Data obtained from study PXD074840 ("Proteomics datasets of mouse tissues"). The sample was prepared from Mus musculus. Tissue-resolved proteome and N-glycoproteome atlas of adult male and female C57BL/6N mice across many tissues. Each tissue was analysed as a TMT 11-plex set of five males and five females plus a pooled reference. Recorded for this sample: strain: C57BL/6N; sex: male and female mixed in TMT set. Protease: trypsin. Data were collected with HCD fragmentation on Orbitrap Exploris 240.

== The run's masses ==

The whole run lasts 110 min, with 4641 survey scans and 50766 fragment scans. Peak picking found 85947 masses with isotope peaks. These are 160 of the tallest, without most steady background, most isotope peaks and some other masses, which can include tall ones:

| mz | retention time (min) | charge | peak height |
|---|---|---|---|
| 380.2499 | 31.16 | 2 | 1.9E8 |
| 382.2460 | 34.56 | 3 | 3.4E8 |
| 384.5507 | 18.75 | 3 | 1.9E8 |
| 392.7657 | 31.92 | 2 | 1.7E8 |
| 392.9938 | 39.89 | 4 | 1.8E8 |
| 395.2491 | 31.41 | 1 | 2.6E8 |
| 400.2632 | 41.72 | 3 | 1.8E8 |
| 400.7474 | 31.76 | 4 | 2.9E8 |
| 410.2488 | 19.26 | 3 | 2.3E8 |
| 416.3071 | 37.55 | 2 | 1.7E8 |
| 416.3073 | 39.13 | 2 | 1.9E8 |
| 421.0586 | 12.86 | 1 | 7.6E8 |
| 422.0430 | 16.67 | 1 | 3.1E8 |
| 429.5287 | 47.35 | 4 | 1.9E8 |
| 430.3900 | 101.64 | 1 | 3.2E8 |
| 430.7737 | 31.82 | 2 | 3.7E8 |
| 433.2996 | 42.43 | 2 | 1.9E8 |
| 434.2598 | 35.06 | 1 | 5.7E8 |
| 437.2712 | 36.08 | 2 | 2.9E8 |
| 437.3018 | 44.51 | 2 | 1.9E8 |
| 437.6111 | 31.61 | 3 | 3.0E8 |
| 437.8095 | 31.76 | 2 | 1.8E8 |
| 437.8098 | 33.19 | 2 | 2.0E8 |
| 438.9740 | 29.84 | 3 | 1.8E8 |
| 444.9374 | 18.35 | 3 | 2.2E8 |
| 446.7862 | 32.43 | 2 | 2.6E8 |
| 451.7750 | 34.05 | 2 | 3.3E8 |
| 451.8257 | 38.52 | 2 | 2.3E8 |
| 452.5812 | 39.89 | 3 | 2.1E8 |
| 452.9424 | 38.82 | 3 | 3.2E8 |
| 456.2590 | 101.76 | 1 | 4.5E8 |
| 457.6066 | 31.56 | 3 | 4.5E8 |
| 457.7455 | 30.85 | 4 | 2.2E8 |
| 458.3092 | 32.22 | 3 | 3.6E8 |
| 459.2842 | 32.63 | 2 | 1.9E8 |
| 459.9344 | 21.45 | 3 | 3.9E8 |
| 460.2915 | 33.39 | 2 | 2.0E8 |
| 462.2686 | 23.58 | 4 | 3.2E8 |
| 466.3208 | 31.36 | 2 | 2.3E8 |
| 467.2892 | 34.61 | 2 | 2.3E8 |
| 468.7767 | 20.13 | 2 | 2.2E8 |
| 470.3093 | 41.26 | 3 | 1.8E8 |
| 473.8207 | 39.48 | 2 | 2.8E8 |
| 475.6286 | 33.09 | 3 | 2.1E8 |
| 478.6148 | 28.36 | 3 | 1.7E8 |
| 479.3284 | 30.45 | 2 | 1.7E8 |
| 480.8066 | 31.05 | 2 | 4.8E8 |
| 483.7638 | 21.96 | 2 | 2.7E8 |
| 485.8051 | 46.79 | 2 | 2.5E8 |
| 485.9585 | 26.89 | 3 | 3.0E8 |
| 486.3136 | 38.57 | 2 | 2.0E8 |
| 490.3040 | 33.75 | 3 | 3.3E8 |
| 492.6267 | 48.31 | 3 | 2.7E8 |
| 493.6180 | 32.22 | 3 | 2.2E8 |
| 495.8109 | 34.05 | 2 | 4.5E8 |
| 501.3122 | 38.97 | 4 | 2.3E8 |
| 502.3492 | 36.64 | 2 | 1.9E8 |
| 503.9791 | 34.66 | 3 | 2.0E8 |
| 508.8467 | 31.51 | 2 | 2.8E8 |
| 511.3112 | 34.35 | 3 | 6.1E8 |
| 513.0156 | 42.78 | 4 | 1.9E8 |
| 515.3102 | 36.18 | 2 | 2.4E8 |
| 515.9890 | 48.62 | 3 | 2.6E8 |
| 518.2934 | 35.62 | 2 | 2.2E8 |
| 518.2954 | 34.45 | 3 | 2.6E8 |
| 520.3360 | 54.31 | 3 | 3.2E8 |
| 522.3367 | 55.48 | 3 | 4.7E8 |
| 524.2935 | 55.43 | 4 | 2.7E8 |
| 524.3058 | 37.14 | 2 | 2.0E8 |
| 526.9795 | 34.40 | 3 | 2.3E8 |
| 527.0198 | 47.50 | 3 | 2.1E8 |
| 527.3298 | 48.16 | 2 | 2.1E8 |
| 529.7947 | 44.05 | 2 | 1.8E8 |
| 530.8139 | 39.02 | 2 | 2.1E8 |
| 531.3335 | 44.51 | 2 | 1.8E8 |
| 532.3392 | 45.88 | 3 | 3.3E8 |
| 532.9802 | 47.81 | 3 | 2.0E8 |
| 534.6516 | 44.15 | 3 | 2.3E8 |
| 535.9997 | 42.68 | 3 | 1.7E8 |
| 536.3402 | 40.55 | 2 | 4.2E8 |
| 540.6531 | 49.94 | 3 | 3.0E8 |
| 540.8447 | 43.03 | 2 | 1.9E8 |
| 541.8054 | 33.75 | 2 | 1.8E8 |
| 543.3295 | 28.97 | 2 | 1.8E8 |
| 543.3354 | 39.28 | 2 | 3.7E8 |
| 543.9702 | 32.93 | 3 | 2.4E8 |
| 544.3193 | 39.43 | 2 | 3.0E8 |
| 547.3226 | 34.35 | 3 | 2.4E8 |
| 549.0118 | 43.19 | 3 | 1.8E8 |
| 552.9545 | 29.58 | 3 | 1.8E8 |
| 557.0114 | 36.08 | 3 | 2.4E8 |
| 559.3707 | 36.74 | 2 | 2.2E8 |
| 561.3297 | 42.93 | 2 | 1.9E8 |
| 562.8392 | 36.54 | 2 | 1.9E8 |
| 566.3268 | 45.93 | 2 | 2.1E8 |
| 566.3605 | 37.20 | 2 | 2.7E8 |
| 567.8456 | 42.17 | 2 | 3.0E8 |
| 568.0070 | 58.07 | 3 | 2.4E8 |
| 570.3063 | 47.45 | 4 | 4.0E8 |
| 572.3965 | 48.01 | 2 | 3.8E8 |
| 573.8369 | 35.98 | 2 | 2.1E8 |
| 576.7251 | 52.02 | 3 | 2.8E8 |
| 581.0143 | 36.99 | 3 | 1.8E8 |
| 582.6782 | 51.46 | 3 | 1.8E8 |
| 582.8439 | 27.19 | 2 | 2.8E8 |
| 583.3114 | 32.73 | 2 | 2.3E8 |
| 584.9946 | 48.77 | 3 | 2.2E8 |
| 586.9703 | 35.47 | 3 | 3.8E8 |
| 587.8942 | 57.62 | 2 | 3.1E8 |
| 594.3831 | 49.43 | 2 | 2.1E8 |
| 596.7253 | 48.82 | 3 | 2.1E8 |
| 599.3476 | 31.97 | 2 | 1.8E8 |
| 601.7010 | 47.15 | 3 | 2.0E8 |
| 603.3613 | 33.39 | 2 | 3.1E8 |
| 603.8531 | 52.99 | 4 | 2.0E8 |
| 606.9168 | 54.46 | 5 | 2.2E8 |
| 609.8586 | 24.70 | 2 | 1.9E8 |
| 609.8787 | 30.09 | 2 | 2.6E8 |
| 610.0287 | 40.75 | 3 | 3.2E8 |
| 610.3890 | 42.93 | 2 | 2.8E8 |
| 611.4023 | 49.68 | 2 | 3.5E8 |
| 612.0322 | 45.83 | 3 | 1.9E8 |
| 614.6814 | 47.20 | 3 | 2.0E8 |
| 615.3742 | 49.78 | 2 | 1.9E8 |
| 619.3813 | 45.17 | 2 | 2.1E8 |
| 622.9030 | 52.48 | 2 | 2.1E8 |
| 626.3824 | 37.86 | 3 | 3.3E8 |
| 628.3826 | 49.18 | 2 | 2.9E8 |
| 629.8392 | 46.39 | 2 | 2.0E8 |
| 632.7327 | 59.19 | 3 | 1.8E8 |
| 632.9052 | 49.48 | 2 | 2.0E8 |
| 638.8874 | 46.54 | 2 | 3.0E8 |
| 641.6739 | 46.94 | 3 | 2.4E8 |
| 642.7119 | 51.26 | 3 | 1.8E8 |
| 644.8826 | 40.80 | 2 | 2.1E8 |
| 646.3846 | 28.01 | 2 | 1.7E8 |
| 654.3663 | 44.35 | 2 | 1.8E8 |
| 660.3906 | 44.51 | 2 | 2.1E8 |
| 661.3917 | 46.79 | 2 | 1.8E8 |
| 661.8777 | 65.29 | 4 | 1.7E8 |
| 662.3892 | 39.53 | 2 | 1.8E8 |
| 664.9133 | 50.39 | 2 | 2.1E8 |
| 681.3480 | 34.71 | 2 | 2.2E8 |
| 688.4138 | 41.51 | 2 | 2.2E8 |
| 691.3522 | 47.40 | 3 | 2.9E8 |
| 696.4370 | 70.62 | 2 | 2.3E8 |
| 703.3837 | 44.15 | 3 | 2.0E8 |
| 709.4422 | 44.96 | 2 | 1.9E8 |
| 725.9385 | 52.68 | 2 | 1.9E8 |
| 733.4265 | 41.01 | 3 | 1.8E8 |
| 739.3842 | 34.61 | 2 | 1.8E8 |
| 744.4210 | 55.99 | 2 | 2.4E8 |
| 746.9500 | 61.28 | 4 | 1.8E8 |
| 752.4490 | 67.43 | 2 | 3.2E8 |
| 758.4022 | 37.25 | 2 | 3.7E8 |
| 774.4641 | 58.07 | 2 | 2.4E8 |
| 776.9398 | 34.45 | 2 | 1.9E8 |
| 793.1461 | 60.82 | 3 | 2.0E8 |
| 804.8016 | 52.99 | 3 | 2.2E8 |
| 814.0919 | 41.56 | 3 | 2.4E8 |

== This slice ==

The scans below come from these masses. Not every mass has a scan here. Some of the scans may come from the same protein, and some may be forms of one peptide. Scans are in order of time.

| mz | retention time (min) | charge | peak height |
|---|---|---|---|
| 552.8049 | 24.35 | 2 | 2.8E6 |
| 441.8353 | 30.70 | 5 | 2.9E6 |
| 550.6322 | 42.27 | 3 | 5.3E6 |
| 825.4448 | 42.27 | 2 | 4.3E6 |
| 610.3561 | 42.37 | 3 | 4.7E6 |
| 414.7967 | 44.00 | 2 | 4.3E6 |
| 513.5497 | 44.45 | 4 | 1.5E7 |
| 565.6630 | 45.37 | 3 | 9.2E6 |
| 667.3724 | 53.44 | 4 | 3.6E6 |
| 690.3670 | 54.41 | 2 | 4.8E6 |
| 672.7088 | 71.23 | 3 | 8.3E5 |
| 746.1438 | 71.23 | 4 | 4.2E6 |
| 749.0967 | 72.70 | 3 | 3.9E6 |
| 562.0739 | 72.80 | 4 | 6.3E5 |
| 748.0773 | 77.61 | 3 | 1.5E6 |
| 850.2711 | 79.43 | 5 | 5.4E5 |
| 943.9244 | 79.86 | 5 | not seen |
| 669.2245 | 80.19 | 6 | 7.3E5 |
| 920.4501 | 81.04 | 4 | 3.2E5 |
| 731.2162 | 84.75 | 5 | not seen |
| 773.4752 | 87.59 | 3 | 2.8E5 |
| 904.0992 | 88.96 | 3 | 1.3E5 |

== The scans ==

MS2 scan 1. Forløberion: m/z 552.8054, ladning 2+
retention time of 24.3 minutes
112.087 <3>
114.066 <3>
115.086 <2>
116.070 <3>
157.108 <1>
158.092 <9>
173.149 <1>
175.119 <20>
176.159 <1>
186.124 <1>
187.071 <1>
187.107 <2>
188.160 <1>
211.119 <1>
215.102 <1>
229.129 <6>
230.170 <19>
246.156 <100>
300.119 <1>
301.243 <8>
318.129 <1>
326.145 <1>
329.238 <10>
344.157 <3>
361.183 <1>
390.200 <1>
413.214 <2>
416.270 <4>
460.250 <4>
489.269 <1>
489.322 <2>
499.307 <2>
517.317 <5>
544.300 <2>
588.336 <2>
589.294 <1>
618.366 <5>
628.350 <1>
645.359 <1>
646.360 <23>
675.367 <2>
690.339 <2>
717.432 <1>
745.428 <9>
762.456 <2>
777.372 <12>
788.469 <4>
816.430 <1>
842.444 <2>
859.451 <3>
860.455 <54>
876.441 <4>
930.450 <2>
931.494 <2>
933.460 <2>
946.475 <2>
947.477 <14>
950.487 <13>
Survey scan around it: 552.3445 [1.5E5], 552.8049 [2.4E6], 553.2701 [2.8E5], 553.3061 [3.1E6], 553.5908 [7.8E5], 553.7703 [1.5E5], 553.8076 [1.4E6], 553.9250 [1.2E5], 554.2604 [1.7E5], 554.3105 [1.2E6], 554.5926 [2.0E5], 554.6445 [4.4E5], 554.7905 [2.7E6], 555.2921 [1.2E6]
Fragment assignments: y1 +R (175.12), b1 +[+229.1629]-C[+57.0215] (390.20), b2 +V (489.27), b3 +V (588.34), b4 +S (675.37), y1-H2O (157.11), y1-NH3 (158.09), y4-NH3 (413.21), imm R-NH3 (112.09), tag ion (230.17)
Proposed sequence: [+229.1629]-C[+57.0215]VVSPTGR, probability 90%
Source protein: Lysophospholipase-like protein 1 (Lyplal1, Q3UFF7)

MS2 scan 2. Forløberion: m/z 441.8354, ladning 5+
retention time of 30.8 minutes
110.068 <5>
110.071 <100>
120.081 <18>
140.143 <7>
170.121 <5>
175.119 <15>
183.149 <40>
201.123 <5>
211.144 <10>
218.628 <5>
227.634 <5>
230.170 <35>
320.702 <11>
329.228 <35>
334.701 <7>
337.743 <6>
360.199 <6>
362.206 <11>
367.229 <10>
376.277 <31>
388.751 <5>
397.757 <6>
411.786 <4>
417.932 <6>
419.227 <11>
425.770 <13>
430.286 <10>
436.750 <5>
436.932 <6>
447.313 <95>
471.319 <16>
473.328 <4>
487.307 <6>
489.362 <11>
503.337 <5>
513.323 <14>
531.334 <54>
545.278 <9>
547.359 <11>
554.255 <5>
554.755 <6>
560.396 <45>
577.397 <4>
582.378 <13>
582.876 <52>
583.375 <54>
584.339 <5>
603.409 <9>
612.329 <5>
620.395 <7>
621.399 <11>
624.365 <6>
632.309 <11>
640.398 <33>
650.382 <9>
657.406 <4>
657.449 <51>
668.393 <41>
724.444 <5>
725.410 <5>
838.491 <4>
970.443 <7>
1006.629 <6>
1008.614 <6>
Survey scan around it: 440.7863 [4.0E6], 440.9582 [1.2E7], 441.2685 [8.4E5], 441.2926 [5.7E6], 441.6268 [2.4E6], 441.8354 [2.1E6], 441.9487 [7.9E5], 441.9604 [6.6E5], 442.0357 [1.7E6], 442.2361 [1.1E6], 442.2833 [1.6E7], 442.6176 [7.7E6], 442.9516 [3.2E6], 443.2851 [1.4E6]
Fragment assignments: y1 +R (175.12), y3 +GQ (360.20), y5 +GQ (545.28), y6 +S (632.31), y10 (970.44), y11 2+ +H (554.26), b1 +[+229.1629]-H (367.23), b2 2+ +S (227.63), b4 +AS (612.33), b5 +L (725.41), b6 +I (838.49), b2-H2O 2+ (218.63), imm H (110.07), imm F (120.08), tag ion (230.17), y11 2+ isotope (554.76)
Proposed sequence: [+229.1629]-HSASLIFLHGSGHSGQGQR, probability 99%
Source protein: Lysophospholipase-like protein 1 (Lyplal1, Q3UFF7)
Likely co-fragmented peptide: [+229.1629]-VTTHPLAK[+229.1629]/3 at m/z 442.28, with y1 (376.28), b2 (430.29), y2 (447.31), b3 (531.33), y3 (560.40), y4 (657.45), b4 (668.39)

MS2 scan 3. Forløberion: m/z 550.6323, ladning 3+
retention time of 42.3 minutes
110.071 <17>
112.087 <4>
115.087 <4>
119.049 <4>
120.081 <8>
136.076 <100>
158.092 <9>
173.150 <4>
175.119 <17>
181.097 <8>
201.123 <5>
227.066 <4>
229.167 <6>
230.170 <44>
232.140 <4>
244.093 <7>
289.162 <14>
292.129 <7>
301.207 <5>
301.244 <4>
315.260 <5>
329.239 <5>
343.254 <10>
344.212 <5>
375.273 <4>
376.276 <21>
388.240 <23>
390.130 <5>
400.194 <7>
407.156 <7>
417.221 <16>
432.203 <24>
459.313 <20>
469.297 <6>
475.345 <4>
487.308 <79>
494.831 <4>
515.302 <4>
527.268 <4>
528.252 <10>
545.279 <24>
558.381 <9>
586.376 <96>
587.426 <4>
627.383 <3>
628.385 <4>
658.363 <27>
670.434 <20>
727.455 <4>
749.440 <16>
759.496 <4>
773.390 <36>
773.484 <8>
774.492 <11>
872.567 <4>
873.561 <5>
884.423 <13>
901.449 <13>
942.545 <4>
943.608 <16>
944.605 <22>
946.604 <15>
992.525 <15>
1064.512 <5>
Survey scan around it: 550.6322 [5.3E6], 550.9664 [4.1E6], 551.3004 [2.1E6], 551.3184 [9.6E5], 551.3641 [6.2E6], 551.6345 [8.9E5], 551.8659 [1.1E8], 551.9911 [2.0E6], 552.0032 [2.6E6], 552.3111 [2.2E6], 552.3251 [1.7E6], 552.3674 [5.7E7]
Fragment assignments: y1 +R (175.12), y2 +G (232.14), y3 +G (289.16), y4 +Q (417.22), y5 +Q (545.28), y6 +L (658.36), y7 +D (773.39), y8 +Q (901.45), y9 +Y (1064.51), b1 +[+229.1629]-A (301.21), b2 +S (388.24), b3 +V (487.31), b4 +V (586.38), b5 +Y (749.44), b7 +QD (992.53), y1-NH3 (158.09), y4-NH3 (400.19), y5-NH3 (528.25), y8-NH3 (884.42), b3-H2O (469.30), a3 (459.31), a4 (558.38), int(QD) (244.09), int(YQ) (292.13), int(YQD) (407.16), imm R-NH3 (112.09), imm Y (136.08), tag ion (230.17)
Proposed sequence: [+229.1629]-ASVVYQDLQQGGR, probability 99%
Source protein: Lysophospholipase-like protein 1 (Lyplal1, Q3UFF7)

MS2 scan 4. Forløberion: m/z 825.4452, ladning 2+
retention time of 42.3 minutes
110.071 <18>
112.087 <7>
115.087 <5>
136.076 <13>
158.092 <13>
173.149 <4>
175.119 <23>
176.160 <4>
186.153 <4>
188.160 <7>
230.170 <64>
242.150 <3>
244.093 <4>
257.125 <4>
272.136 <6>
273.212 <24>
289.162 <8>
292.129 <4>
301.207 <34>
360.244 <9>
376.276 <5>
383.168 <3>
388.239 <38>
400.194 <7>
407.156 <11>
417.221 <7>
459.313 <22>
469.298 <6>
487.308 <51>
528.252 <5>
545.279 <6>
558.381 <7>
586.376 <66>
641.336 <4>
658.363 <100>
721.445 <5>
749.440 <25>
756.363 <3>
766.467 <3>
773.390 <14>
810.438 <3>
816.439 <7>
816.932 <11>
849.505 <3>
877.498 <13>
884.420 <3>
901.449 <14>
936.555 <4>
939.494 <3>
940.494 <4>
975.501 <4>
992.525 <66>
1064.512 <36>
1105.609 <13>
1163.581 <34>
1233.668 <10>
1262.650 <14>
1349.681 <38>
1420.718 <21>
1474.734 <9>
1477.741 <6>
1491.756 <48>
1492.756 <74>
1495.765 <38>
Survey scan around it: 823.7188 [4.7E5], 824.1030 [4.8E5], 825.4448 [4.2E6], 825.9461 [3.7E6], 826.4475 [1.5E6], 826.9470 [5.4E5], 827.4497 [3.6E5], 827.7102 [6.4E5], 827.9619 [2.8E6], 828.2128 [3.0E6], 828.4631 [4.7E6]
Same neutral mass as scan 3, at another charge and at about the same time. The peaks in common include scan 3's y1, y3, y4, y5, y6, y7, y8 and y9.
Fragment assignments: y1 +R (175.12), y3 +GG (289.16), y4 +Q (417.22), y5 +Q (545.28), y6 +L (658.36), y7 +D (773.39), y8 +Q (901.45), y9 +Y (1064.51), y10 +V (1163.58), y11 +V (1262.65), y12 +S (1349.68), b1 +[+229.1629]-A (301.21), b2 +S (388.24), b3 +V (487.31), b4 +V (586.38), b5 +Y (749.44), b6 +Q (877.50), b7 +D (992.53), b8 +L (1105.61), b9 +Q (1233.67), y1-NH3 (158.09), y3-NH3 (272.14), y4-NH3 (400.19), y5-NH3 (528.25), y6-NH3 (641.34), y7-NH3 (756.36), y8-NH3 (884.42), b3-H2O (469.30), b7-NH3 (975.50), a1 (273.21), a2 (360.24), a3 (459.31), a4 (558.38), a5 (721.45), a6 (849.51), prec-H2O 2+ (816.44), prec-NH3 2+ (816.93), int(LQ) (242.15), int(QD) (244.09), int(QQ) (257.13), int(YQ) (292.13), int(YQD) (407.16), imm R-NH3 (112.09), imm Y (136.08), tag ion (230.17)
Proposed sequence: [+229.1629]-ASVVYQDLQQGGR, probability 99%
Source protein: Lysophospholipase-like protein 1 (Lyplal1, Q3UFF7)

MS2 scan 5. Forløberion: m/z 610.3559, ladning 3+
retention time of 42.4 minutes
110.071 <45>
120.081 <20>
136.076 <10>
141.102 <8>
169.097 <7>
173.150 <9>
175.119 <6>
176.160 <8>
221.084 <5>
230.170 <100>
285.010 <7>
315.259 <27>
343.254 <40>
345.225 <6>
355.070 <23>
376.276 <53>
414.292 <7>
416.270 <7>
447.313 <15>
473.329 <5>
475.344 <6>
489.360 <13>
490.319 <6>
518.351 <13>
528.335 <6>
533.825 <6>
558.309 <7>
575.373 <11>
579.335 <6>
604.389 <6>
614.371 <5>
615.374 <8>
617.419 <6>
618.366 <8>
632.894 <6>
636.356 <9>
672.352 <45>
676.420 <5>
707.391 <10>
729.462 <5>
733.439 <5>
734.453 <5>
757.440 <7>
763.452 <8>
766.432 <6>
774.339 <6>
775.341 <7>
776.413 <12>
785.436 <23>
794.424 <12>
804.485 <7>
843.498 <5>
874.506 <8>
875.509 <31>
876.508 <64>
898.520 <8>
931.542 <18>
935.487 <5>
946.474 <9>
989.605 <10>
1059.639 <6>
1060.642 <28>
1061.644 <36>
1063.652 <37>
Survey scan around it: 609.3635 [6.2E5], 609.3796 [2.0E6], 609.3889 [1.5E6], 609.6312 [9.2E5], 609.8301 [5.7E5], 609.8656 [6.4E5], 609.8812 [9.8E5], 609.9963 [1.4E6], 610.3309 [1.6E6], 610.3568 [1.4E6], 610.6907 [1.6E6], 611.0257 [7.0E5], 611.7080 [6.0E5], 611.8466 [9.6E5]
Fragment assignments: none made
Proposed sequence: none found

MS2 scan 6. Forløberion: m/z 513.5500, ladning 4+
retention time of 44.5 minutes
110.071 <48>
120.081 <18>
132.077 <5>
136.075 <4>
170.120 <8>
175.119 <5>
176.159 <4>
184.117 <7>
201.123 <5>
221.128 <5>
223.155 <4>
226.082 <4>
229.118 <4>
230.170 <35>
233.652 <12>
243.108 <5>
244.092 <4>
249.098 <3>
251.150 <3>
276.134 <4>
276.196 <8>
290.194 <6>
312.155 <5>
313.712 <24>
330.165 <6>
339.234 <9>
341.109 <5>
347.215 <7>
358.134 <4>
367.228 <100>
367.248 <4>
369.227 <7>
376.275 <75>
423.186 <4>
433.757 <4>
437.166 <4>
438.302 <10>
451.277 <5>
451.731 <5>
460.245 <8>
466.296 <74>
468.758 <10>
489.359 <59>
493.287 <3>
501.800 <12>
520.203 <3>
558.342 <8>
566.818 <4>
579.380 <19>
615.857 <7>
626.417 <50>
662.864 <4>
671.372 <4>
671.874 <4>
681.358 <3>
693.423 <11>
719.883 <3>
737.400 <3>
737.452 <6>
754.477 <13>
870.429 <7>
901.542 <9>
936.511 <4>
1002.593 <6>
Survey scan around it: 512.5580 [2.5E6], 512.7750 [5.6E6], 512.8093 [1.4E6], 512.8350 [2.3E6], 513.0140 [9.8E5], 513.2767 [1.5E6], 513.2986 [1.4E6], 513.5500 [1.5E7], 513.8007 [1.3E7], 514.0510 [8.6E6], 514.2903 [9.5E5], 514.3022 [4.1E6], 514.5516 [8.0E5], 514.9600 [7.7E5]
Fragment assignments: y1 +K[+229.1629] (376.28), y2 +I (489.36), y3 +H (626.42), y3 2+ (313.71), y4 +Q (754.48), y5 +F (901.54), y5 2+ (451.28), y6 +T (1002.59), y6 2+ (501.80), y7 2+ +L (558.34), y8 2+ +D (615.86), b1 +[+229.1629]-H (367.23), b1 2+ (184.12), b2 +V (466.30), b2 2+ (233.65), b3 +L (579.38), b3 2+ (290.19), b4 +N (693.42), b4 2+ (347.22), b6 +QD (936.51), b6 2+ (468.76), y4-NH3 (737.45), y4-NH3 2+ (369.23), y6-NH3 2+ (493.29), y9-NH3 2+ (671.37), b6-NH3 2+ (460.25), b8-H2O 2+ (566.82), a1 (339.23), a2 (438.30), int(DL-CO) (201.12), int(HI-CO) (223.16), int(DL) (229.12), int(NQ) (243.11), int(QD) (244.09), int(HI) (251.15), int(FQ) (276.13), int(DLT-H2O) (312.16), int(DLT) (330.17), int(NQD) (358.13), imm H (110.07), imm F (120.08), tag ion (230.17), y9-NH3 2+ isotope (671.87)
Proposed sequence: [+229.1629]-HVLNQDLTFQHIK[+229.1629], probability 99%
Source protein: Lysophospholipase-like protein 1 (Lyplal1, Q3UFF7)

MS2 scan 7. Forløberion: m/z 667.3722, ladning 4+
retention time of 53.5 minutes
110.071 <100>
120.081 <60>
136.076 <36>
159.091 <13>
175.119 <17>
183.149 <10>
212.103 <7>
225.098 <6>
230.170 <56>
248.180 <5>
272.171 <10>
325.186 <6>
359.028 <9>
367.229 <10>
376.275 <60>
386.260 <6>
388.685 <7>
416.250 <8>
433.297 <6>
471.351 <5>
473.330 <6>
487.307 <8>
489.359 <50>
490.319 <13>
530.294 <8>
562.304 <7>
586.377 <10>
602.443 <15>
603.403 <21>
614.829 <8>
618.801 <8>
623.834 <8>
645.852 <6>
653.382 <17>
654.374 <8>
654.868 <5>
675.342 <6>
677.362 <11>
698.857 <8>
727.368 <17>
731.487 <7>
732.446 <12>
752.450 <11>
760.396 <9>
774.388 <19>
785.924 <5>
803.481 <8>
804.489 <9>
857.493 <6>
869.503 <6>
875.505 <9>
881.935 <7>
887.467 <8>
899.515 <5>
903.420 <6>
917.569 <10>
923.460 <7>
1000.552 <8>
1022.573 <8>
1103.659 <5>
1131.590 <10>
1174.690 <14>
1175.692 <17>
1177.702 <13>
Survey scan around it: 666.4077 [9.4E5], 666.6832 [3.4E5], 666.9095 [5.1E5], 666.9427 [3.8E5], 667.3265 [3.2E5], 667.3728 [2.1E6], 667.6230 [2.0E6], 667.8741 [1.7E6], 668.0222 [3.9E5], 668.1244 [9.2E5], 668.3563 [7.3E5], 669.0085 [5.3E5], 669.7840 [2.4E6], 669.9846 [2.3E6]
Fragment assignments: y1 +K[+229.1629] (376.28), y2 +N (490.32), y3 +L (603.40), y4 +E (732.45), y5 +H (869.50), b3 +[+229.1629]-SLG (487.31), b4 +V (586.38), b7 +STT (875.51), b8 +F (1022.57), b10 2+ +HS (623.83), b13 2+ +LPN (785.92), y9-NH3 2+ (645.85), b7-H2O (857.49), b10-H2O 2+ (614.83), int(LPN) (325.19), imm H (110.07), imm F (120.08), tag ion (230.17)
Proposed sequence: [+229.1629]-SLGVSTTFHSLPNLNHELNK[+229.1629], probability 99%
Source protein: Lysophospholipase-like protein 1 (Lyplal1, Q3UFF7)

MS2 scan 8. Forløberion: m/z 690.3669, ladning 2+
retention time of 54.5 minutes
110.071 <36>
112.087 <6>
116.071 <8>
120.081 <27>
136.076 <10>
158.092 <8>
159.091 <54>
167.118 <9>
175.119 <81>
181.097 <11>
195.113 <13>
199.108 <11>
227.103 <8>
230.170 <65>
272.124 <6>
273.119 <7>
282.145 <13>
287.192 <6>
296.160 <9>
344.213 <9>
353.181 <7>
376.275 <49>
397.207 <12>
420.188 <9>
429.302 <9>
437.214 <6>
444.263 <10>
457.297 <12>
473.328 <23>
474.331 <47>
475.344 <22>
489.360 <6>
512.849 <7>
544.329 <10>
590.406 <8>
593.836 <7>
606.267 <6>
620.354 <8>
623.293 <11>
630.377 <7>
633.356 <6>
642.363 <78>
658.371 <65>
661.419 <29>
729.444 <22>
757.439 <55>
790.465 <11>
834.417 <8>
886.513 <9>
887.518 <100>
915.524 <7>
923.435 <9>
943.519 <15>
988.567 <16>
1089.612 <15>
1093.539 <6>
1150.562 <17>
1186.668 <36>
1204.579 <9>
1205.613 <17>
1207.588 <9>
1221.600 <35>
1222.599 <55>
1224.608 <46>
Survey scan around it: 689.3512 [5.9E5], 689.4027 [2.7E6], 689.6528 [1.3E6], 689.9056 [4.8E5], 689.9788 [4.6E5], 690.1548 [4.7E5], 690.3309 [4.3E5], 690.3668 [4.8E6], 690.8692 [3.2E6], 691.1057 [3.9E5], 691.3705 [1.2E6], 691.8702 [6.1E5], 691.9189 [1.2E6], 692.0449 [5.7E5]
Fragment assignments: y1 +R (175.12), y3 +FD (437.21), y4 +W (623.29), y7 +SNV (923.44), y9 +GL (1093.54), b1 +[+229.1629]-G (287.19), b2 +G (344.21), b3 +L (457.30), b4 +S (544.33), b5 +N (658.37), b6 +V (757.44), b7 +W (943.52), b9 +FD (1205.61), y1-NH3 (158.09), y2-NH3 (273.12), y3-NH3 (420.19), y4-NH3 (606.27), a3 (429.30), a5 (630.38), a6 (729.44), a7 (915.52), imm R-NH3 (112.09), imm F (120.08), imm W (159.09), tag ion (230.17)
Proposed sequence: [+229.1629]-GGLSNVWFDR, probability 99%
Source protein: Lysophospholipase-like protein 1 (Lyplal1, Q3UFF7)

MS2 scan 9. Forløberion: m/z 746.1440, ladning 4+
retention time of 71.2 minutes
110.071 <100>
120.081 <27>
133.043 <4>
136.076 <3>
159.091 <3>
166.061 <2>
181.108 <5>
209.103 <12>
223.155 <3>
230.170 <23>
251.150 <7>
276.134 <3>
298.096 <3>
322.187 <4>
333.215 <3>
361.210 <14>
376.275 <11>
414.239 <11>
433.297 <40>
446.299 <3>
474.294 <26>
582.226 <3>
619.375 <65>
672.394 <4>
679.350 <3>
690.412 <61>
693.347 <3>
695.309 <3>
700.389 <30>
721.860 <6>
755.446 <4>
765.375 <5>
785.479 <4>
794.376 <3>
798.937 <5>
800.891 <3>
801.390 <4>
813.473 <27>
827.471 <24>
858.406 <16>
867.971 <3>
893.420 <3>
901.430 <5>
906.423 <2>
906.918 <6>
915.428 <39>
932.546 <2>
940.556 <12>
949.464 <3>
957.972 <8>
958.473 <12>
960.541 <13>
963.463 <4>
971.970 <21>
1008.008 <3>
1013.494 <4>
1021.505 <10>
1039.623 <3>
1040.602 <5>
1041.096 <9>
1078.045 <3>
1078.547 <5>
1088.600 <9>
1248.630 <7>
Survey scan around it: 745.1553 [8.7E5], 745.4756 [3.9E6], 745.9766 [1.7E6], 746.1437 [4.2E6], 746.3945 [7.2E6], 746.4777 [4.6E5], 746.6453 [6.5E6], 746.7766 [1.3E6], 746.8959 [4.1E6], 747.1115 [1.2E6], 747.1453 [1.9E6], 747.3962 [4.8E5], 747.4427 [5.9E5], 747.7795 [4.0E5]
Fragment assignments: y1 +K[+229.1629] (376.28), y2 +G (433.30), y3 +W (619.38), y4 +A (690.41), y5 +H (827.47), y5 2+ (414.24), y6 +L (940.56), y7 +V (1039.62), y13 2+ (798.94), b1 +[+229.1629]-M (361.21), b2 +L (474.29), b4 +PE (700.39), b5 +L (813.47), b6 +F (960.54), b7 +Q (1088.60), b8 +C[+57.0215] (1248.63), b9 2+ +H (693.35), b10 2+ +G (721.86), b11 2+ +S (765.38), b12 2+ +A (800.89), b13 2+ +D (858.41), b14 2+ +N (915.43), b15 2+ +L (971.97), b16 2+ +V (1021.51), b17 2+ +L (1078.05), b14-H2O 2+ (906.42), b14-NH3 2+ (906.92), b15-NH3 2+ (963.46), a1 (333.22), a2 (446.30), a4 (672.39), a5 (785.48), a6 (932.55), int(HA-CO) (181.11), int(HA) (209.10), int(LH-CO) (223.16), int(LH) (251.15), int(FQ) (276.13), int(C[+57.0215]H) (298.10), int(LHA) (322.19), imm H (110.07), imm F (120.08), imm C(cam) (133.04), imm W (159.09), tag ion (230.17), b12 2+ isotope (801.39), b17 2+ isotope (1078.55)
Proposed sequence: [+229.1629]-MLPELFQC[+57.0215]HGSADNLVLHAWGK[+229.1629], probability 99%
Source protein: Lysophospholipase-like protein 1 (Lyplal1, Q3UFF7)

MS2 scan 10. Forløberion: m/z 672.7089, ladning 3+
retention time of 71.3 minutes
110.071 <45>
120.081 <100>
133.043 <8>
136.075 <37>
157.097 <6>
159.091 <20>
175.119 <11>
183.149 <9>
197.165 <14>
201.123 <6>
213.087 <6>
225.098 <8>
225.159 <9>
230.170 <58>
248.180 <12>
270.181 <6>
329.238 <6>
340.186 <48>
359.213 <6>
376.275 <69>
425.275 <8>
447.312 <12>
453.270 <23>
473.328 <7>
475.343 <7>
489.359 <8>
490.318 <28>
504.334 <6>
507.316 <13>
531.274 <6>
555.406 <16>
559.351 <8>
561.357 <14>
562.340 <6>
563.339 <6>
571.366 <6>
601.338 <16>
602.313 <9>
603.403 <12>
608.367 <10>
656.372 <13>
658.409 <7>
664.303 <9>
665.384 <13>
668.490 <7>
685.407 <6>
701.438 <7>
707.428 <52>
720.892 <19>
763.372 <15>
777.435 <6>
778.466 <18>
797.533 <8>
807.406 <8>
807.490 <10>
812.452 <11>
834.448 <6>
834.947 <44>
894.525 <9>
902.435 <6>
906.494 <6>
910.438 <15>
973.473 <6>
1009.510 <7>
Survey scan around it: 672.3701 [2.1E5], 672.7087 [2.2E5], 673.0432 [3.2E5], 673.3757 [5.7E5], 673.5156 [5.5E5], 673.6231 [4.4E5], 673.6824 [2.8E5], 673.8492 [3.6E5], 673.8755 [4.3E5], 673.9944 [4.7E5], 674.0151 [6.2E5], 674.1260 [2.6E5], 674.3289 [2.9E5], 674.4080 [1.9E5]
Fragment assignments: y1 +K[+229.1629] (376.28), y2 +N (490.32), y3 +L (603.40), y5 +GF (807.49), y6 +S (894.53), b2 +SH (225.10), b7 (664.30), b8 +V (763.37), b9 +F (910.44), b10 +V (1009.51), imm H (110.07), imm F (120.08), tag ion (230.17)
Proposed sequence: SHPDVAGVFVLSGFLNK[+229.1629], probability 99%
Source protein: Lysophospholipase-like protein 1 (Lyplal1, Q3UFF7)

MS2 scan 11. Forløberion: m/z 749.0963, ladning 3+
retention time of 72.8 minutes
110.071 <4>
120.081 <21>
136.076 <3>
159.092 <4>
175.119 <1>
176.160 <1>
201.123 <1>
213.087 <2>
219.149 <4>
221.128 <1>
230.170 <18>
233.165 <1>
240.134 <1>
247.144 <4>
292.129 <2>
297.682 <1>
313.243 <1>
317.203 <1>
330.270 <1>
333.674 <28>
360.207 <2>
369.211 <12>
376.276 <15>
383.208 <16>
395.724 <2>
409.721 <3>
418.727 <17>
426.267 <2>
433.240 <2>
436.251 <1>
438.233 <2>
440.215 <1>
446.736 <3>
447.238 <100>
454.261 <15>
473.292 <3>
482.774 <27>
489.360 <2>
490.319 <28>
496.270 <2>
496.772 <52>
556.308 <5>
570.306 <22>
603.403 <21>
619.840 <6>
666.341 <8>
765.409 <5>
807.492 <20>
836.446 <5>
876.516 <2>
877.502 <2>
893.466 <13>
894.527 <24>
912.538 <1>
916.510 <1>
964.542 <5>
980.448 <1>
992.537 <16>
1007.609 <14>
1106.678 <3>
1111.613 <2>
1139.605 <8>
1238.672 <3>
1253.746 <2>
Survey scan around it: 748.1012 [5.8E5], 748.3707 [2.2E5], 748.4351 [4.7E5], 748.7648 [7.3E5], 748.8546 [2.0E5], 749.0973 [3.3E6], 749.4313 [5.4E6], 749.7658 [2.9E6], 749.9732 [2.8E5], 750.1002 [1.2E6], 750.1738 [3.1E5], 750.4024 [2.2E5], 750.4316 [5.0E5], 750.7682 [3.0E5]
Against scan 10, the neutral mass is about 229.16 Da heavier. Shared peaks include scan 10's y1, y2, y3, y5 and y6. Moved by the same mass: that scan's b2 to 454.26, b7 to 893.47, b8 to 992.54, b9 to 1139.61, b10 to 1238.67.
Fragment assignments: y1 +K[+229.1629] (376.28), y2 +N (490.32), y3 +L (603.40), y5 +GF (807.49), y6 +S (894.53), y7 +L (1007.61), y8 +V (1106.68), y9 +F (1253.75), b1 +[+229.1629]-S (317.20), b2 +H (454.26), b4 +PD (666.34), b4 2+ (333.67), b5 +V (765.41), b5 2+ (383.21), b6 +A (836.45), b6 2+ (418.73), b7 +G (893.47), b7 2+ (447.24), b8 +V (992.54), b8 2+ (496.77), b9 +F (1139.61), b9 2+ (570.31), b10 +V (1238.67), b10 2+ (619.84), y2-NH3 (473.29), y6-H2O (876.52), y6-NH3 (877.50), b2-H2O (436.25), b6-H2O 2+ (409.72), b7-H2O 2+ (438.23), a2 (426.27), a8 (964.54), a9 (1111.61), int(LS) (201.12), int(PD) (213.09), int(VF-CO) (219.15), int(VF) (247.14), int(SGF) (292.13), int(PDVAG) (440.22), imm H (110.07), imm F (120.08), tag ion (230.17)
Proposed sequence: [+229.1629]-SHPDVAGVFVLSGFLNK[+229.1629], probability 99%
Source protein: Lysophospholipase-like protein 1 (Lyplal1, Q3UFF7)

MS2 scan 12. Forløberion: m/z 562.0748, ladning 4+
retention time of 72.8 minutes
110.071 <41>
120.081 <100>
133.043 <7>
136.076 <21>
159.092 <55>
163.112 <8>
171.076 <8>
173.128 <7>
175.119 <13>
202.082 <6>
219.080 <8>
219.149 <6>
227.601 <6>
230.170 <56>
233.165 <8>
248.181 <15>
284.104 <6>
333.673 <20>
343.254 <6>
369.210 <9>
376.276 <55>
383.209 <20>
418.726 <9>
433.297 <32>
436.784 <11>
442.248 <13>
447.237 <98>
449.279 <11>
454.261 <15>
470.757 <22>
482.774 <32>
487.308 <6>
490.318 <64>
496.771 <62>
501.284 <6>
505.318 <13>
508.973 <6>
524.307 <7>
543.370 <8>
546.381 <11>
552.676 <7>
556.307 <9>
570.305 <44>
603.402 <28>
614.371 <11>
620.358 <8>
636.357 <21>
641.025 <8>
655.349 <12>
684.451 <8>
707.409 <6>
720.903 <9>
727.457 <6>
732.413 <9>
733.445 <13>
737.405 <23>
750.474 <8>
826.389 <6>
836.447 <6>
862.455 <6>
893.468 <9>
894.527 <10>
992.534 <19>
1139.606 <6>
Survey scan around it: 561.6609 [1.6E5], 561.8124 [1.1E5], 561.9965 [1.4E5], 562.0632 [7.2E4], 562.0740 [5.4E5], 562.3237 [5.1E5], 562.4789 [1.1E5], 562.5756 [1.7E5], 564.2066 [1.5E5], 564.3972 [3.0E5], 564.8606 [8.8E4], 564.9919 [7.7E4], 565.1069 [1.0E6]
Same neutral mass as scan 11, at another charge and at about the same time. Shared peaks include scan 11's b8, b8 2+, b9, b9 2+, y1, y2, y3 and y6.
Fragment assignments: y1 +K[+229.1629] (376.28), y2 +N (490.32), y3 +L (603.40), y4 +F (750.47), y6 +SG (894.53), b2 +[+229.1629]-SH (454.26), b4 2+ +PD (333.67), b5 2+ +V (383.21), b6 +A (836.45), b6 2+ (418.73), b7 +G (893.47), b7 2+ (447.24), b8 +V (992.53), b8 2+ (496.77), b9 +F (1139.61), b9 2+ (570.31), y4-NH3 (733.45), imm H (110.07), imm F (120.08), tag ion (230.17)
Proposed sequence: [+229.1629]-SHPDVAGVFVLSGFLNK[+229.1629], probability 99%
Source protein: Lysophospholipase-like protein 1 (Lyplal1, Q3UFF7)

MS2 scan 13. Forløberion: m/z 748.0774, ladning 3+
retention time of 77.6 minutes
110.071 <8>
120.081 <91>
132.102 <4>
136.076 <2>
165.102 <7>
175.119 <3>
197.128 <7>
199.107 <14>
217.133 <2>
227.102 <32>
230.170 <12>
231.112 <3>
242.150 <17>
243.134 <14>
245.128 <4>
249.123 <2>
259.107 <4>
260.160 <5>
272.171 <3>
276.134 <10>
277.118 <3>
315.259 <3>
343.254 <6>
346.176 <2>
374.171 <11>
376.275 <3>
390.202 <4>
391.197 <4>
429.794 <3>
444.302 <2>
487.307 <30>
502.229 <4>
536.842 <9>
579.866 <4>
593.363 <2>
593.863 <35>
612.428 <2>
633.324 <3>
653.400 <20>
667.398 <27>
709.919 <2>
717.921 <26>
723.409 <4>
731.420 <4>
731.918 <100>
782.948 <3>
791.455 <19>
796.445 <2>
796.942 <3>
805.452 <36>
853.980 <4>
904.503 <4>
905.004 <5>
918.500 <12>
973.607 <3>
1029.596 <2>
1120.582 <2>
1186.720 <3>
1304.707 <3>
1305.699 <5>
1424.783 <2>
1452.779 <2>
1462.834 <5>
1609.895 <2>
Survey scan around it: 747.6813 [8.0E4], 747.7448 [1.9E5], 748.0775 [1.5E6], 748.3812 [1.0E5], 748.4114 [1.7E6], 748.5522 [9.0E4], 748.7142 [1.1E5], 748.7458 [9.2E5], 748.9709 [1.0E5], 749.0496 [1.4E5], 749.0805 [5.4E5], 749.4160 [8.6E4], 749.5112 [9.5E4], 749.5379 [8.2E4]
Fragment assignments: y1 +L (132.10), y2 +Q (260.16), y5 +PEF (633.32), b1 +[+229.1629]-L (343.25), b2 +T (444.30), b4 2+ +GK[+229.1629] (429.79), b5 +D (973.61), b5 2+ (487.31), b6 2+ +V (536.84), b7 +N (1186.72), b7 2+ (593.86), b8 2+ +F (667.40), b9 +E (1462.83), b9 2+ (731.92), b10 +F (1609.90), b10 2+ (805.45), b11 2+ +P (853.98), b12 2+ +E (918.50), y2-H2O (242.15), y2-NH3 (243.13), y3-NH3 (390.20), b9-NH3 2+ (723.41), b10-H2O 2+ (796.45), b10-NH3 2+ (796.94), a1 (315.26), int(PE-CO) (199.11), int(FP-CO) (217.13), int(PE) (227.10), int(FP) (245.13), int(FE-CO) (249.12), int(FE-H2O) (259.11), int(FQ) (276.13), int(FE) (277.12), int(EFP) (374.17), int(PEFQ) (502.23), imm F (120.08), tag ion (230.17)
Proposed sequence: [+229.1629]-LTGK[+229.1629]DVNFEFPEFQL, probability 99%
Source protein: Small ribosomal subunit protein eS7 (Rps7, P62082)

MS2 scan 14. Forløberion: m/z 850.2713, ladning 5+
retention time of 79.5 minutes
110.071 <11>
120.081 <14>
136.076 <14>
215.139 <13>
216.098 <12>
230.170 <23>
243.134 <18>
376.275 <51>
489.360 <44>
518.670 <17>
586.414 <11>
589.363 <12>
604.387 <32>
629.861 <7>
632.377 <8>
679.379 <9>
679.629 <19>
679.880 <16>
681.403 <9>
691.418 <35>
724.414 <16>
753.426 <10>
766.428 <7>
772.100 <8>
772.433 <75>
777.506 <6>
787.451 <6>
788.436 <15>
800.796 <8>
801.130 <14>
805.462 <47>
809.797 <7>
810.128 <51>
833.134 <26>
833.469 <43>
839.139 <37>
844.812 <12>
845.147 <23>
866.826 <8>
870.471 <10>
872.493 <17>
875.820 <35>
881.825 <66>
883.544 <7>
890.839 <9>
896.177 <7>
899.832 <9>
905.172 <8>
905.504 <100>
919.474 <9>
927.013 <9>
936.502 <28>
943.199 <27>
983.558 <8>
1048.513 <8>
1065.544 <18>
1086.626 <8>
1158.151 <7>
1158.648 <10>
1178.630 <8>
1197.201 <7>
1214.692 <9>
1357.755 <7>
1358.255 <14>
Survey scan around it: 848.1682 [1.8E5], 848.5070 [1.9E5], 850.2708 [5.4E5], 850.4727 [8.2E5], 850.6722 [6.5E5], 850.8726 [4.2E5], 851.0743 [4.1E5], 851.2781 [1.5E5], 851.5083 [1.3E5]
Fragment assignments: y1 +K[+229.1629] (376.28), y2 +L (489.36), y3 +D (604.39), y4 +S (691.42), y5 +N (805.46), y6 +M (936.50), y7 +E (1065.54), y8 +L (1178.63), b8 2+ (777.51), b8 3+ (518.67), b10 2+ +PD (883.54), b10 3+ (589.36), b11 3+ +E (632.38), b12 3+ +F (681.40), b13 3+ +E (724.41), b14 3+ +S (753.43), b15 2+ +G (1158.15), b15 3+ (772.43), b16 2+ +I (1214.69), b16 3+ (810.13), b17 3+ +S (839.14), b18 3+ +Q (881.83), b19 2+ +A (1357.76), b19 3+ (905.50), b20 3+ +L (943.20), y5-H2O (787.45), y5-NH3 (788.44), y6-NH3 (919.47), y7-NH3 (1048.51), int(LE-CO) (215.14), int(SQ) (216.10), int(LE) (243.13), imm F (120.08), tag ion (230.17), b15 2+ isotope (1158.65), b19 2+ isotope (1358.26)
Proposed sequence: [+229.1629]-IVK[+229.1629]PNGEK[+229.1629]PDEFESGISQALLELEMNSDLK[+229.1629], probability 99%
Source protein: Small ribosomal subunit protein eS7 (Rps7, P62082)

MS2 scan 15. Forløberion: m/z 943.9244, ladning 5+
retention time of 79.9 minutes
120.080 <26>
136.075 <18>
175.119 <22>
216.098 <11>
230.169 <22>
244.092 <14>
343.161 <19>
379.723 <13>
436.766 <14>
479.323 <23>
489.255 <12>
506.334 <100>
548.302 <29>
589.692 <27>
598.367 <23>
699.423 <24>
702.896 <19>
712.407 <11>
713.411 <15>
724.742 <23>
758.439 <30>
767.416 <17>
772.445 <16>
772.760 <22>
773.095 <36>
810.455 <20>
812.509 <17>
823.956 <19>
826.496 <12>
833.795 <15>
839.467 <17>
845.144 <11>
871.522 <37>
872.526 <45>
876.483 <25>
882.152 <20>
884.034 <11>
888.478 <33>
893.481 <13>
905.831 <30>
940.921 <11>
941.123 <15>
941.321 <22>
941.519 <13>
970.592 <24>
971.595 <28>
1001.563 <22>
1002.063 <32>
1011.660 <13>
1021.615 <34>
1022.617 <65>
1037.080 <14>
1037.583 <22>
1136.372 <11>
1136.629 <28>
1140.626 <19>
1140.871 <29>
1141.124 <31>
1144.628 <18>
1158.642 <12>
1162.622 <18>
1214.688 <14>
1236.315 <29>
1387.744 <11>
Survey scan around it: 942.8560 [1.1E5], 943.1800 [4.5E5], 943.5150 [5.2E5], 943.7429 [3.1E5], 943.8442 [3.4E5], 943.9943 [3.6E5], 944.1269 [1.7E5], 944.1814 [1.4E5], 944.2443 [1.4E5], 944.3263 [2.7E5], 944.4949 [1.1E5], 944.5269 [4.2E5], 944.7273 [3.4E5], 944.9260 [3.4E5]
Fragment assignments: y1 +R (175.12), y6 2+ (479.32), y10 2+ (702.90), y11 2+ +E (767.42), y12 2+ +L (823.96), y13 2+ +E (888.48), y15 2+ +LL (1001.56), y16 2+ +A (1037.08), y18 2+ +SQ (1144.63), b16 2+ (1214.69), y10-NH3 (1387.74), imm F (120.08), tag ion (230.17), y15 2+ isotope (1002.06), y16 2+ isotope (1037.58)
Proposed sequence: [+229.1629]-IVK[+229.1629]PNGEK[+229.1629]PDEFESGISQALLELEMNSDLK[+229.1629]AQLR, probability 90%
Source protein: Small ribosomal subunit protein eS7 (Rps7, P62082)

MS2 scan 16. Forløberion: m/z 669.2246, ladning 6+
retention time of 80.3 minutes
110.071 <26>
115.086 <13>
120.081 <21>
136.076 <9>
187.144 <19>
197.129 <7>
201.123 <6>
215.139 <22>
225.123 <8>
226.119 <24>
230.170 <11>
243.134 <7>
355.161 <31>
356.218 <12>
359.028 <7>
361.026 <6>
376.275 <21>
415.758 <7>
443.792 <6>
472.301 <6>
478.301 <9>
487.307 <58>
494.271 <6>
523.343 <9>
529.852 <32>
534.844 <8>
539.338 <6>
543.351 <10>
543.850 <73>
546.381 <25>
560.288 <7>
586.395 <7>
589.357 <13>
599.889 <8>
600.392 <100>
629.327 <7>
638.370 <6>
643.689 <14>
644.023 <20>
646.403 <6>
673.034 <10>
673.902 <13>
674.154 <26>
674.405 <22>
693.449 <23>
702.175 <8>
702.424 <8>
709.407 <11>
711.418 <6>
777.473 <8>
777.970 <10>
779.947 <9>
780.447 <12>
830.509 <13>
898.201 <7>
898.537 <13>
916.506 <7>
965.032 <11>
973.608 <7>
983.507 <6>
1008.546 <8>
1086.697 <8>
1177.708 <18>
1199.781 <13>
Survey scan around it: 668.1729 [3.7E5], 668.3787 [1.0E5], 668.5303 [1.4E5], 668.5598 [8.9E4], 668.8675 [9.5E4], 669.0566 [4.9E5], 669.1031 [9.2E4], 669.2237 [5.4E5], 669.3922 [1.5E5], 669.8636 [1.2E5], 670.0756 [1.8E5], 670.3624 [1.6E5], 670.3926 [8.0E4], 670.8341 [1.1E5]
Fragment assignments: y1 +K[+229.1629] (376.28), y3 +GL (546.38), y4 +F (693.45), y5 +H (830.51), y5 2+ (415.76), y6 2+ +L (472.30), y8 +PH (1177.71), y8 2+ (589.36), y10 2+ +ML (711.42), y11 2+ +H (779.95), y13 2+ +C[+57.0215]L (916.51), y14 2+ +P (965.03), y14 3+ (643.69), y15 2+ +S (1008.55), b4 2+ (443.79), b5 +S (973.61), b5 2+ (487.31), b6 +I (1086.70), b6 2+ (543.85), b7 +I (1199.78), b7 2+ (600.39), b10 2+ +PQE (777.47), b5-H2O 2+ (478.30), b6-H2O 2+ (534.84), int(IT-CO) (187.14), int(IT-H2O) (197.13), int(LS) (201.12), int(IT) (215.14), int(EL-H2O) (225.12), int(PQ) (226.12), int(EL) (243.13), int(PQE) (355.16), imm H (110.07), imm F (120.08), tag ion (230.17), y14 3+ isotope (644.02), b10 2+ isotope (777.97), y11 2+ isotope (780.45)
Proposed sequence: [+229.1629]-K[+229.1629]GELSIIPQEITLLSPC[+57.0215]LHMLPHLHFGLK[+229.1629] selected as M+1, probability 99%
Source protein: Lysine--tRNA ligase (Kars1, Q99MN1)

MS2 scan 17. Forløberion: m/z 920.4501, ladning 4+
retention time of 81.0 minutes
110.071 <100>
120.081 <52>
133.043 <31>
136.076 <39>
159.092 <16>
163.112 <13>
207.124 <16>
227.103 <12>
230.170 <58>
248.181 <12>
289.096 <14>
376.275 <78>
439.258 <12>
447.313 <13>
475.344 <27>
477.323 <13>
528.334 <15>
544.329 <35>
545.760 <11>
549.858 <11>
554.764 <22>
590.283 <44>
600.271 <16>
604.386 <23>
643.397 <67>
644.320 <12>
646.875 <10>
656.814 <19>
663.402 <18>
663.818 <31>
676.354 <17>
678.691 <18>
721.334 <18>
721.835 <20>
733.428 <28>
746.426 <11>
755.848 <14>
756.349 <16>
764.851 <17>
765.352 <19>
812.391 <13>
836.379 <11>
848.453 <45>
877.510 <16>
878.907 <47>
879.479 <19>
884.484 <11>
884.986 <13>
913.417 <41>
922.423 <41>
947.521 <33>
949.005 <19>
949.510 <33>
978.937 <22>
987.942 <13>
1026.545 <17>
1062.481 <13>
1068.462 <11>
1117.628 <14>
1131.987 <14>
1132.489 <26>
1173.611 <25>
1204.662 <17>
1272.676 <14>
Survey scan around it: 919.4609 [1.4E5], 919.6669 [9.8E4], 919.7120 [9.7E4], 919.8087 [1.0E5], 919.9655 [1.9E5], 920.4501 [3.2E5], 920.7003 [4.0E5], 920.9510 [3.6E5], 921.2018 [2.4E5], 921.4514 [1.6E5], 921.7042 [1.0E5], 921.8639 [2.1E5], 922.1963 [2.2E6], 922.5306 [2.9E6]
Fragment assignments: y1 +K[+229.1629] (376.28), y2 +V (475.34), y3 +E (604.39), y4 +E (733.43), y5 +D (848.45), y6 +V (947.52), y8 +GL (1117.63), y9 +S (1204.66), b4 (676.35), b5 +C[+57.0215] (836.38), b7 +PE (1062.48), b8 2+ +H (600.27), b9 2+ +L (656.81), b10 2+ +E (721.33), b11 2+ +S (764.85), b13 2+ +ID (878.91), b14 2+ +S (922.42), b15 2+ +M (987.94), b17 2+ +C[+57.0215]Q (1131.99), b11-H2O 2+ (755.85), b12-H2O 2+ (812.39), b14-H2O 2+ (913.42), b15-H2O 2+ (978.94), int(PE) (227.10), int(C[+57.0215]Q) (289.10), imm H (110.07), imm C(cam) (133.04), tag ion (230.17), b10 2+ isotope (721.84), b11-H2O 2+ isotope (756.35), b11 2+ isotope (765.35), b17 2+ isotope (1132.49)
Proposed sequence: [+229.1629]-ISMDC[+57.0215]PEHLESIDSMC[+57.0215]QVLSGLVDEEVK[+229.1629], probability 99%
Source protein: a variant or close relative of Lysophospholipase-like protein 1 (Lyplal1, Q3UFF7)

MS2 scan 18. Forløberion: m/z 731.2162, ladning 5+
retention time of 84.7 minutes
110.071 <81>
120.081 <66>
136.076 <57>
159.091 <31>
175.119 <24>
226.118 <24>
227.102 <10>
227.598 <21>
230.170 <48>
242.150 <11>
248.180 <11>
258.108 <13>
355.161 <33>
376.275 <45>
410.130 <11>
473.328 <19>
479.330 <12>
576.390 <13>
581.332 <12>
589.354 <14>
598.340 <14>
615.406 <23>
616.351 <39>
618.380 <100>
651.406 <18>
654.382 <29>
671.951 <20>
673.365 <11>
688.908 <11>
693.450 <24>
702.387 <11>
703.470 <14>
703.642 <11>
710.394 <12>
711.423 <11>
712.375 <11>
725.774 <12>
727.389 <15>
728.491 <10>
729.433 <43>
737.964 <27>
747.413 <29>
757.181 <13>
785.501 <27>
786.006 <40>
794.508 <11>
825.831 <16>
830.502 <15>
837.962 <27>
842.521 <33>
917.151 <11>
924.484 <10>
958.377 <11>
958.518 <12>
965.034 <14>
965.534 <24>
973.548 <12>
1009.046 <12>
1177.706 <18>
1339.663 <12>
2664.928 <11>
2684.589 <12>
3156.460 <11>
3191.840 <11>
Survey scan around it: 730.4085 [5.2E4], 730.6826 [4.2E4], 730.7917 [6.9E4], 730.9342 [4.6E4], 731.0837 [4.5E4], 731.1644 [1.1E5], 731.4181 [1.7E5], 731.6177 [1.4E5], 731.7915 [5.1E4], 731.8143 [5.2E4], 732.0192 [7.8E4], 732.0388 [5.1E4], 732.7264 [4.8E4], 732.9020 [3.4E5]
Fragment assignments: y1 +K[+229.1629] (376.28), y4 +FGL (693.45), y5 +H (830.50), y8 +PHL (1177.71), y8 2+ (589.35), y10 2+ +ML (711.42), y14 2+ (965.03), y16 3+ +LS (710.39), b4 (616.35), b5 +I (729.43), b6 +I (842.52), b4-H2O (598.34), int(PQE) (355.16), imm H (110.07), imm F (120.08), tag ion (230.17), y14 2+ isotope (965.53)
Proposed sequence: [+229.1629]-GELSIIPQEITLLSPC[+57.0215]LHMLPHLHFGLK[+229.1629], probability 90%
Source protein: Lysine--tRNA ligase (Kars1, Q99MN1)

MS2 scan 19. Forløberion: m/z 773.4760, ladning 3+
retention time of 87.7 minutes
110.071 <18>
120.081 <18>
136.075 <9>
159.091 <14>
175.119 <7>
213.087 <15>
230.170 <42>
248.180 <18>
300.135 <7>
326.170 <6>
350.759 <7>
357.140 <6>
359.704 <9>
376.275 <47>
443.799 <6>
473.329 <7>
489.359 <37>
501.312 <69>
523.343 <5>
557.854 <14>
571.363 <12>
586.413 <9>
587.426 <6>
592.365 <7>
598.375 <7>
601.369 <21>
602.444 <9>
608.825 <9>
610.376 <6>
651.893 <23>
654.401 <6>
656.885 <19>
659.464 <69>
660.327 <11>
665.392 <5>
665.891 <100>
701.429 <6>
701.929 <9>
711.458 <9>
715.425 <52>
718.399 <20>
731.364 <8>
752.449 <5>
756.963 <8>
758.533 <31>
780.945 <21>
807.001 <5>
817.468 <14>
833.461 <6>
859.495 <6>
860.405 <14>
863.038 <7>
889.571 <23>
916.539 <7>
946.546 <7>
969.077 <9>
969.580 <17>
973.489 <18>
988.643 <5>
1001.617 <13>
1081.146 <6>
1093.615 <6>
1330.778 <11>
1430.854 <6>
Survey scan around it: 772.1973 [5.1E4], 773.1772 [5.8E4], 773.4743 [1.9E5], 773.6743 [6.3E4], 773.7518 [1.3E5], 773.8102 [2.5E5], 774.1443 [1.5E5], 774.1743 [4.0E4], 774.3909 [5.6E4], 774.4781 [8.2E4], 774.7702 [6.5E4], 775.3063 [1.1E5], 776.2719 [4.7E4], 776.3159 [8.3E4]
Fragment assignments: y1 +K[+229.1629] (376.28), y2 +L (489.36), y3 +I (602.44), y4 +G (659.46), y5 +V (758.53), y6 +M (889.57), y7 +V (988.64), b1 +[+229.1629]-K[+229.1629] (587.43), b2 2+ +L (350.76), b3 2+ +W (443.80), b4 +D (1001.62), b4 2+ (501.31), b5 2+ +I (557.85), b6 2+ +S (601.37), b7 +E (1330.78), b7 2+ (665.89), b8 2+ +V (715.43), b9 2+ +M (780.95), b6-H2O 2+ (592.37), b7-H2O 2+ (656.89), imm W (159.09), tag ion (230.17)
Proposed sequence: [+229.1629]-K[+229.1629]LWDISEVMVGILK[+229.1629], probability 99%
Source protein: Retinol dehydrogenase 14 (Rdh14, Q9ERI6)

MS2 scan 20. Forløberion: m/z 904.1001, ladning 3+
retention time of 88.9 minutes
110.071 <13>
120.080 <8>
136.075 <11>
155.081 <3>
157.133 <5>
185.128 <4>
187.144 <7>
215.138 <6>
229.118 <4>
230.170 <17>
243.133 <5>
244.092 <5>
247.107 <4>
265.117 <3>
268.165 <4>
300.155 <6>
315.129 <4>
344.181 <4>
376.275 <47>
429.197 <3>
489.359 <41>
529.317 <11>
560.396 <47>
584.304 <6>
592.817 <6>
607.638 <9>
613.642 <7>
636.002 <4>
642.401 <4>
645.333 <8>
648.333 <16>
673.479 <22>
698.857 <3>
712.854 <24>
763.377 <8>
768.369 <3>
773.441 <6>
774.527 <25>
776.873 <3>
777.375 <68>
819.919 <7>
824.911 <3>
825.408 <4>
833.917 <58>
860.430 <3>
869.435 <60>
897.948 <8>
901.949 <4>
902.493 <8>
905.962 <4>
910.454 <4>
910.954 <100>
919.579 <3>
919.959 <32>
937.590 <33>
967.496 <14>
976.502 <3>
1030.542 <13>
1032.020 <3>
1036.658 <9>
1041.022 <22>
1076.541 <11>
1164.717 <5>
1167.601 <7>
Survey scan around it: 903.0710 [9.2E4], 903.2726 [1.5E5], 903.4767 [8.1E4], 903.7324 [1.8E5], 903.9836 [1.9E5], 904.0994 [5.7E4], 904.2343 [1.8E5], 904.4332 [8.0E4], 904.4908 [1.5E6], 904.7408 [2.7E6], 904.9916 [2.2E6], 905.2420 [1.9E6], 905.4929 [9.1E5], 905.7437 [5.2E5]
Fragment assignments: none made
Proposed sequence: not identified

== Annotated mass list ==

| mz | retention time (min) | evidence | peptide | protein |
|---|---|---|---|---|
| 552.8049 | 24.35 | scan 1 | [+229.1629]-C[+57.0215]VVSPTGR | Lyplal1 |
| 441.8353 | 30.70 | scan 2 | [+229.1629]-HSASLIFLHGSGHSGQGQR | Lyplal1 |
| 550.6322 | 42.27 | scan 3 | [+229.1629]-ASVVYQDLQQGGR | Lyplal1 |
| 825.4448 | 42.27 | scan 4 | [+229.1629]-ASVVYQDLQQGGR | Lyplal1 |
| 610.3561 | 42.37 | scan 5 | unknown | - |
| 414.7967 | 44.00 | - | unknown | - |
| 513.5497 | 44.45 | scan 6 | [+229.1629]-HVLNQDLTFQHIK[+229.1629] | Lyplal1 |
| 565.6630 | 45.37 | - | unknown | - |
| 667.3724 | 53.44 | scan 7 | [+229.1629]-SLGVSTTFHSLPNLNHELNK[+229.1629] | Lyplal1 |
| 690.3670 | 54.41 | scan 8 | [+229.1629]-GGLSNVWFDR | Lyplal1 |
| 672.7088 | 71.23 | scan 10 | SHPDVAGVFVLSGFLNK[+229.1629] | Lyplal1 |
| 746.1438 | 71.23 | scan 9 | [+229.1629]-MLPELFQC[+57.0215]HGSADNLVLHAWGK[+229.1629] | Lyplal1 |
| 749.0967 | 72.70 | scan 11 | [+229.1629]-SHPDVAGVFVLSGFLNK[+229.1629] | Lyplal1 |
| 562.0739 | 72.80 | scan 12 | [+229.1629]-SHPDVAGVFVLSGFLNK[+229.1629] | Lyplal1 |
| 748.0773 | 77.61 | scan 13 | [+229.1629]-LTGK[+229.1629]DVNFEFPEFQL | Rps7 |
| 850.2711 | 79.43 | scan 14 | [+229.1629]-IVK[+229.1629]PNGEK[+229.1629]PDEFESGISQALLELEMNSDLK[+229.1629] | Rps7 |
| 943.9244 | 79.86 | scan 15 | [+229.1629]-IVK[+229.1629]PNGEK[+229.1629]PDEFESGISQALLELEMNSDLK[+229.1629]AQLR | Rps7 |
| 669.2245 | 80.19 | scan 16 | [+229.1629]-K[+229.1629]GELSIIPQEITLLSPC[+57.0215]LHMLPHLHFGLK[+229.1629] selected as M+1 | Kars1 |
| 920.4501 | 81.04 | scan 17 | [+229.1629]-ISMDC[+57.0215]PEHLESIDSMC[+57.0215]QVLSGLVDEEVK[+229.1629] | a variant or close relative of Lyplal1 |
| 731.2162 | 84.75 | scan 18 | [+229.1629]-GELSIIPQEITLLSPC[+57.0215]LHMLPHLHFGLK[+229.1629] | Kars1 |
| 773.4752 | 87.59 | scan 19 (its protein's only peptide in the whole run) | [+229.1629]-K[+229.1629]LWDISEVMVGILK[+229.1629] | Rdh14 (rests on one peptide) |
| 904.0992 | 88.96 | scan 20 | unknown | - |

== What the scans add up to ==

- Scans 1, 2, 3, 4, 6, 7, 8, 9, 10, 11, 12 and 17: 9 peptides of Lysophospholipase-like protein 1 (Lyplal1, Q3UFF7) or of its close relatives.
- Scans 13, 14 and 15: 3 peptides of Small ribosomal subunit protein eS7 (Rps7, P62082). These scans cover residues 8-41 and 180-194 of its 194 residues.
- Scans 16 and 18: 2 peptides of Lysine--tRNA ligase (Kars1, Q99MN1). These scans cover residues 191-219 of its 595 residues.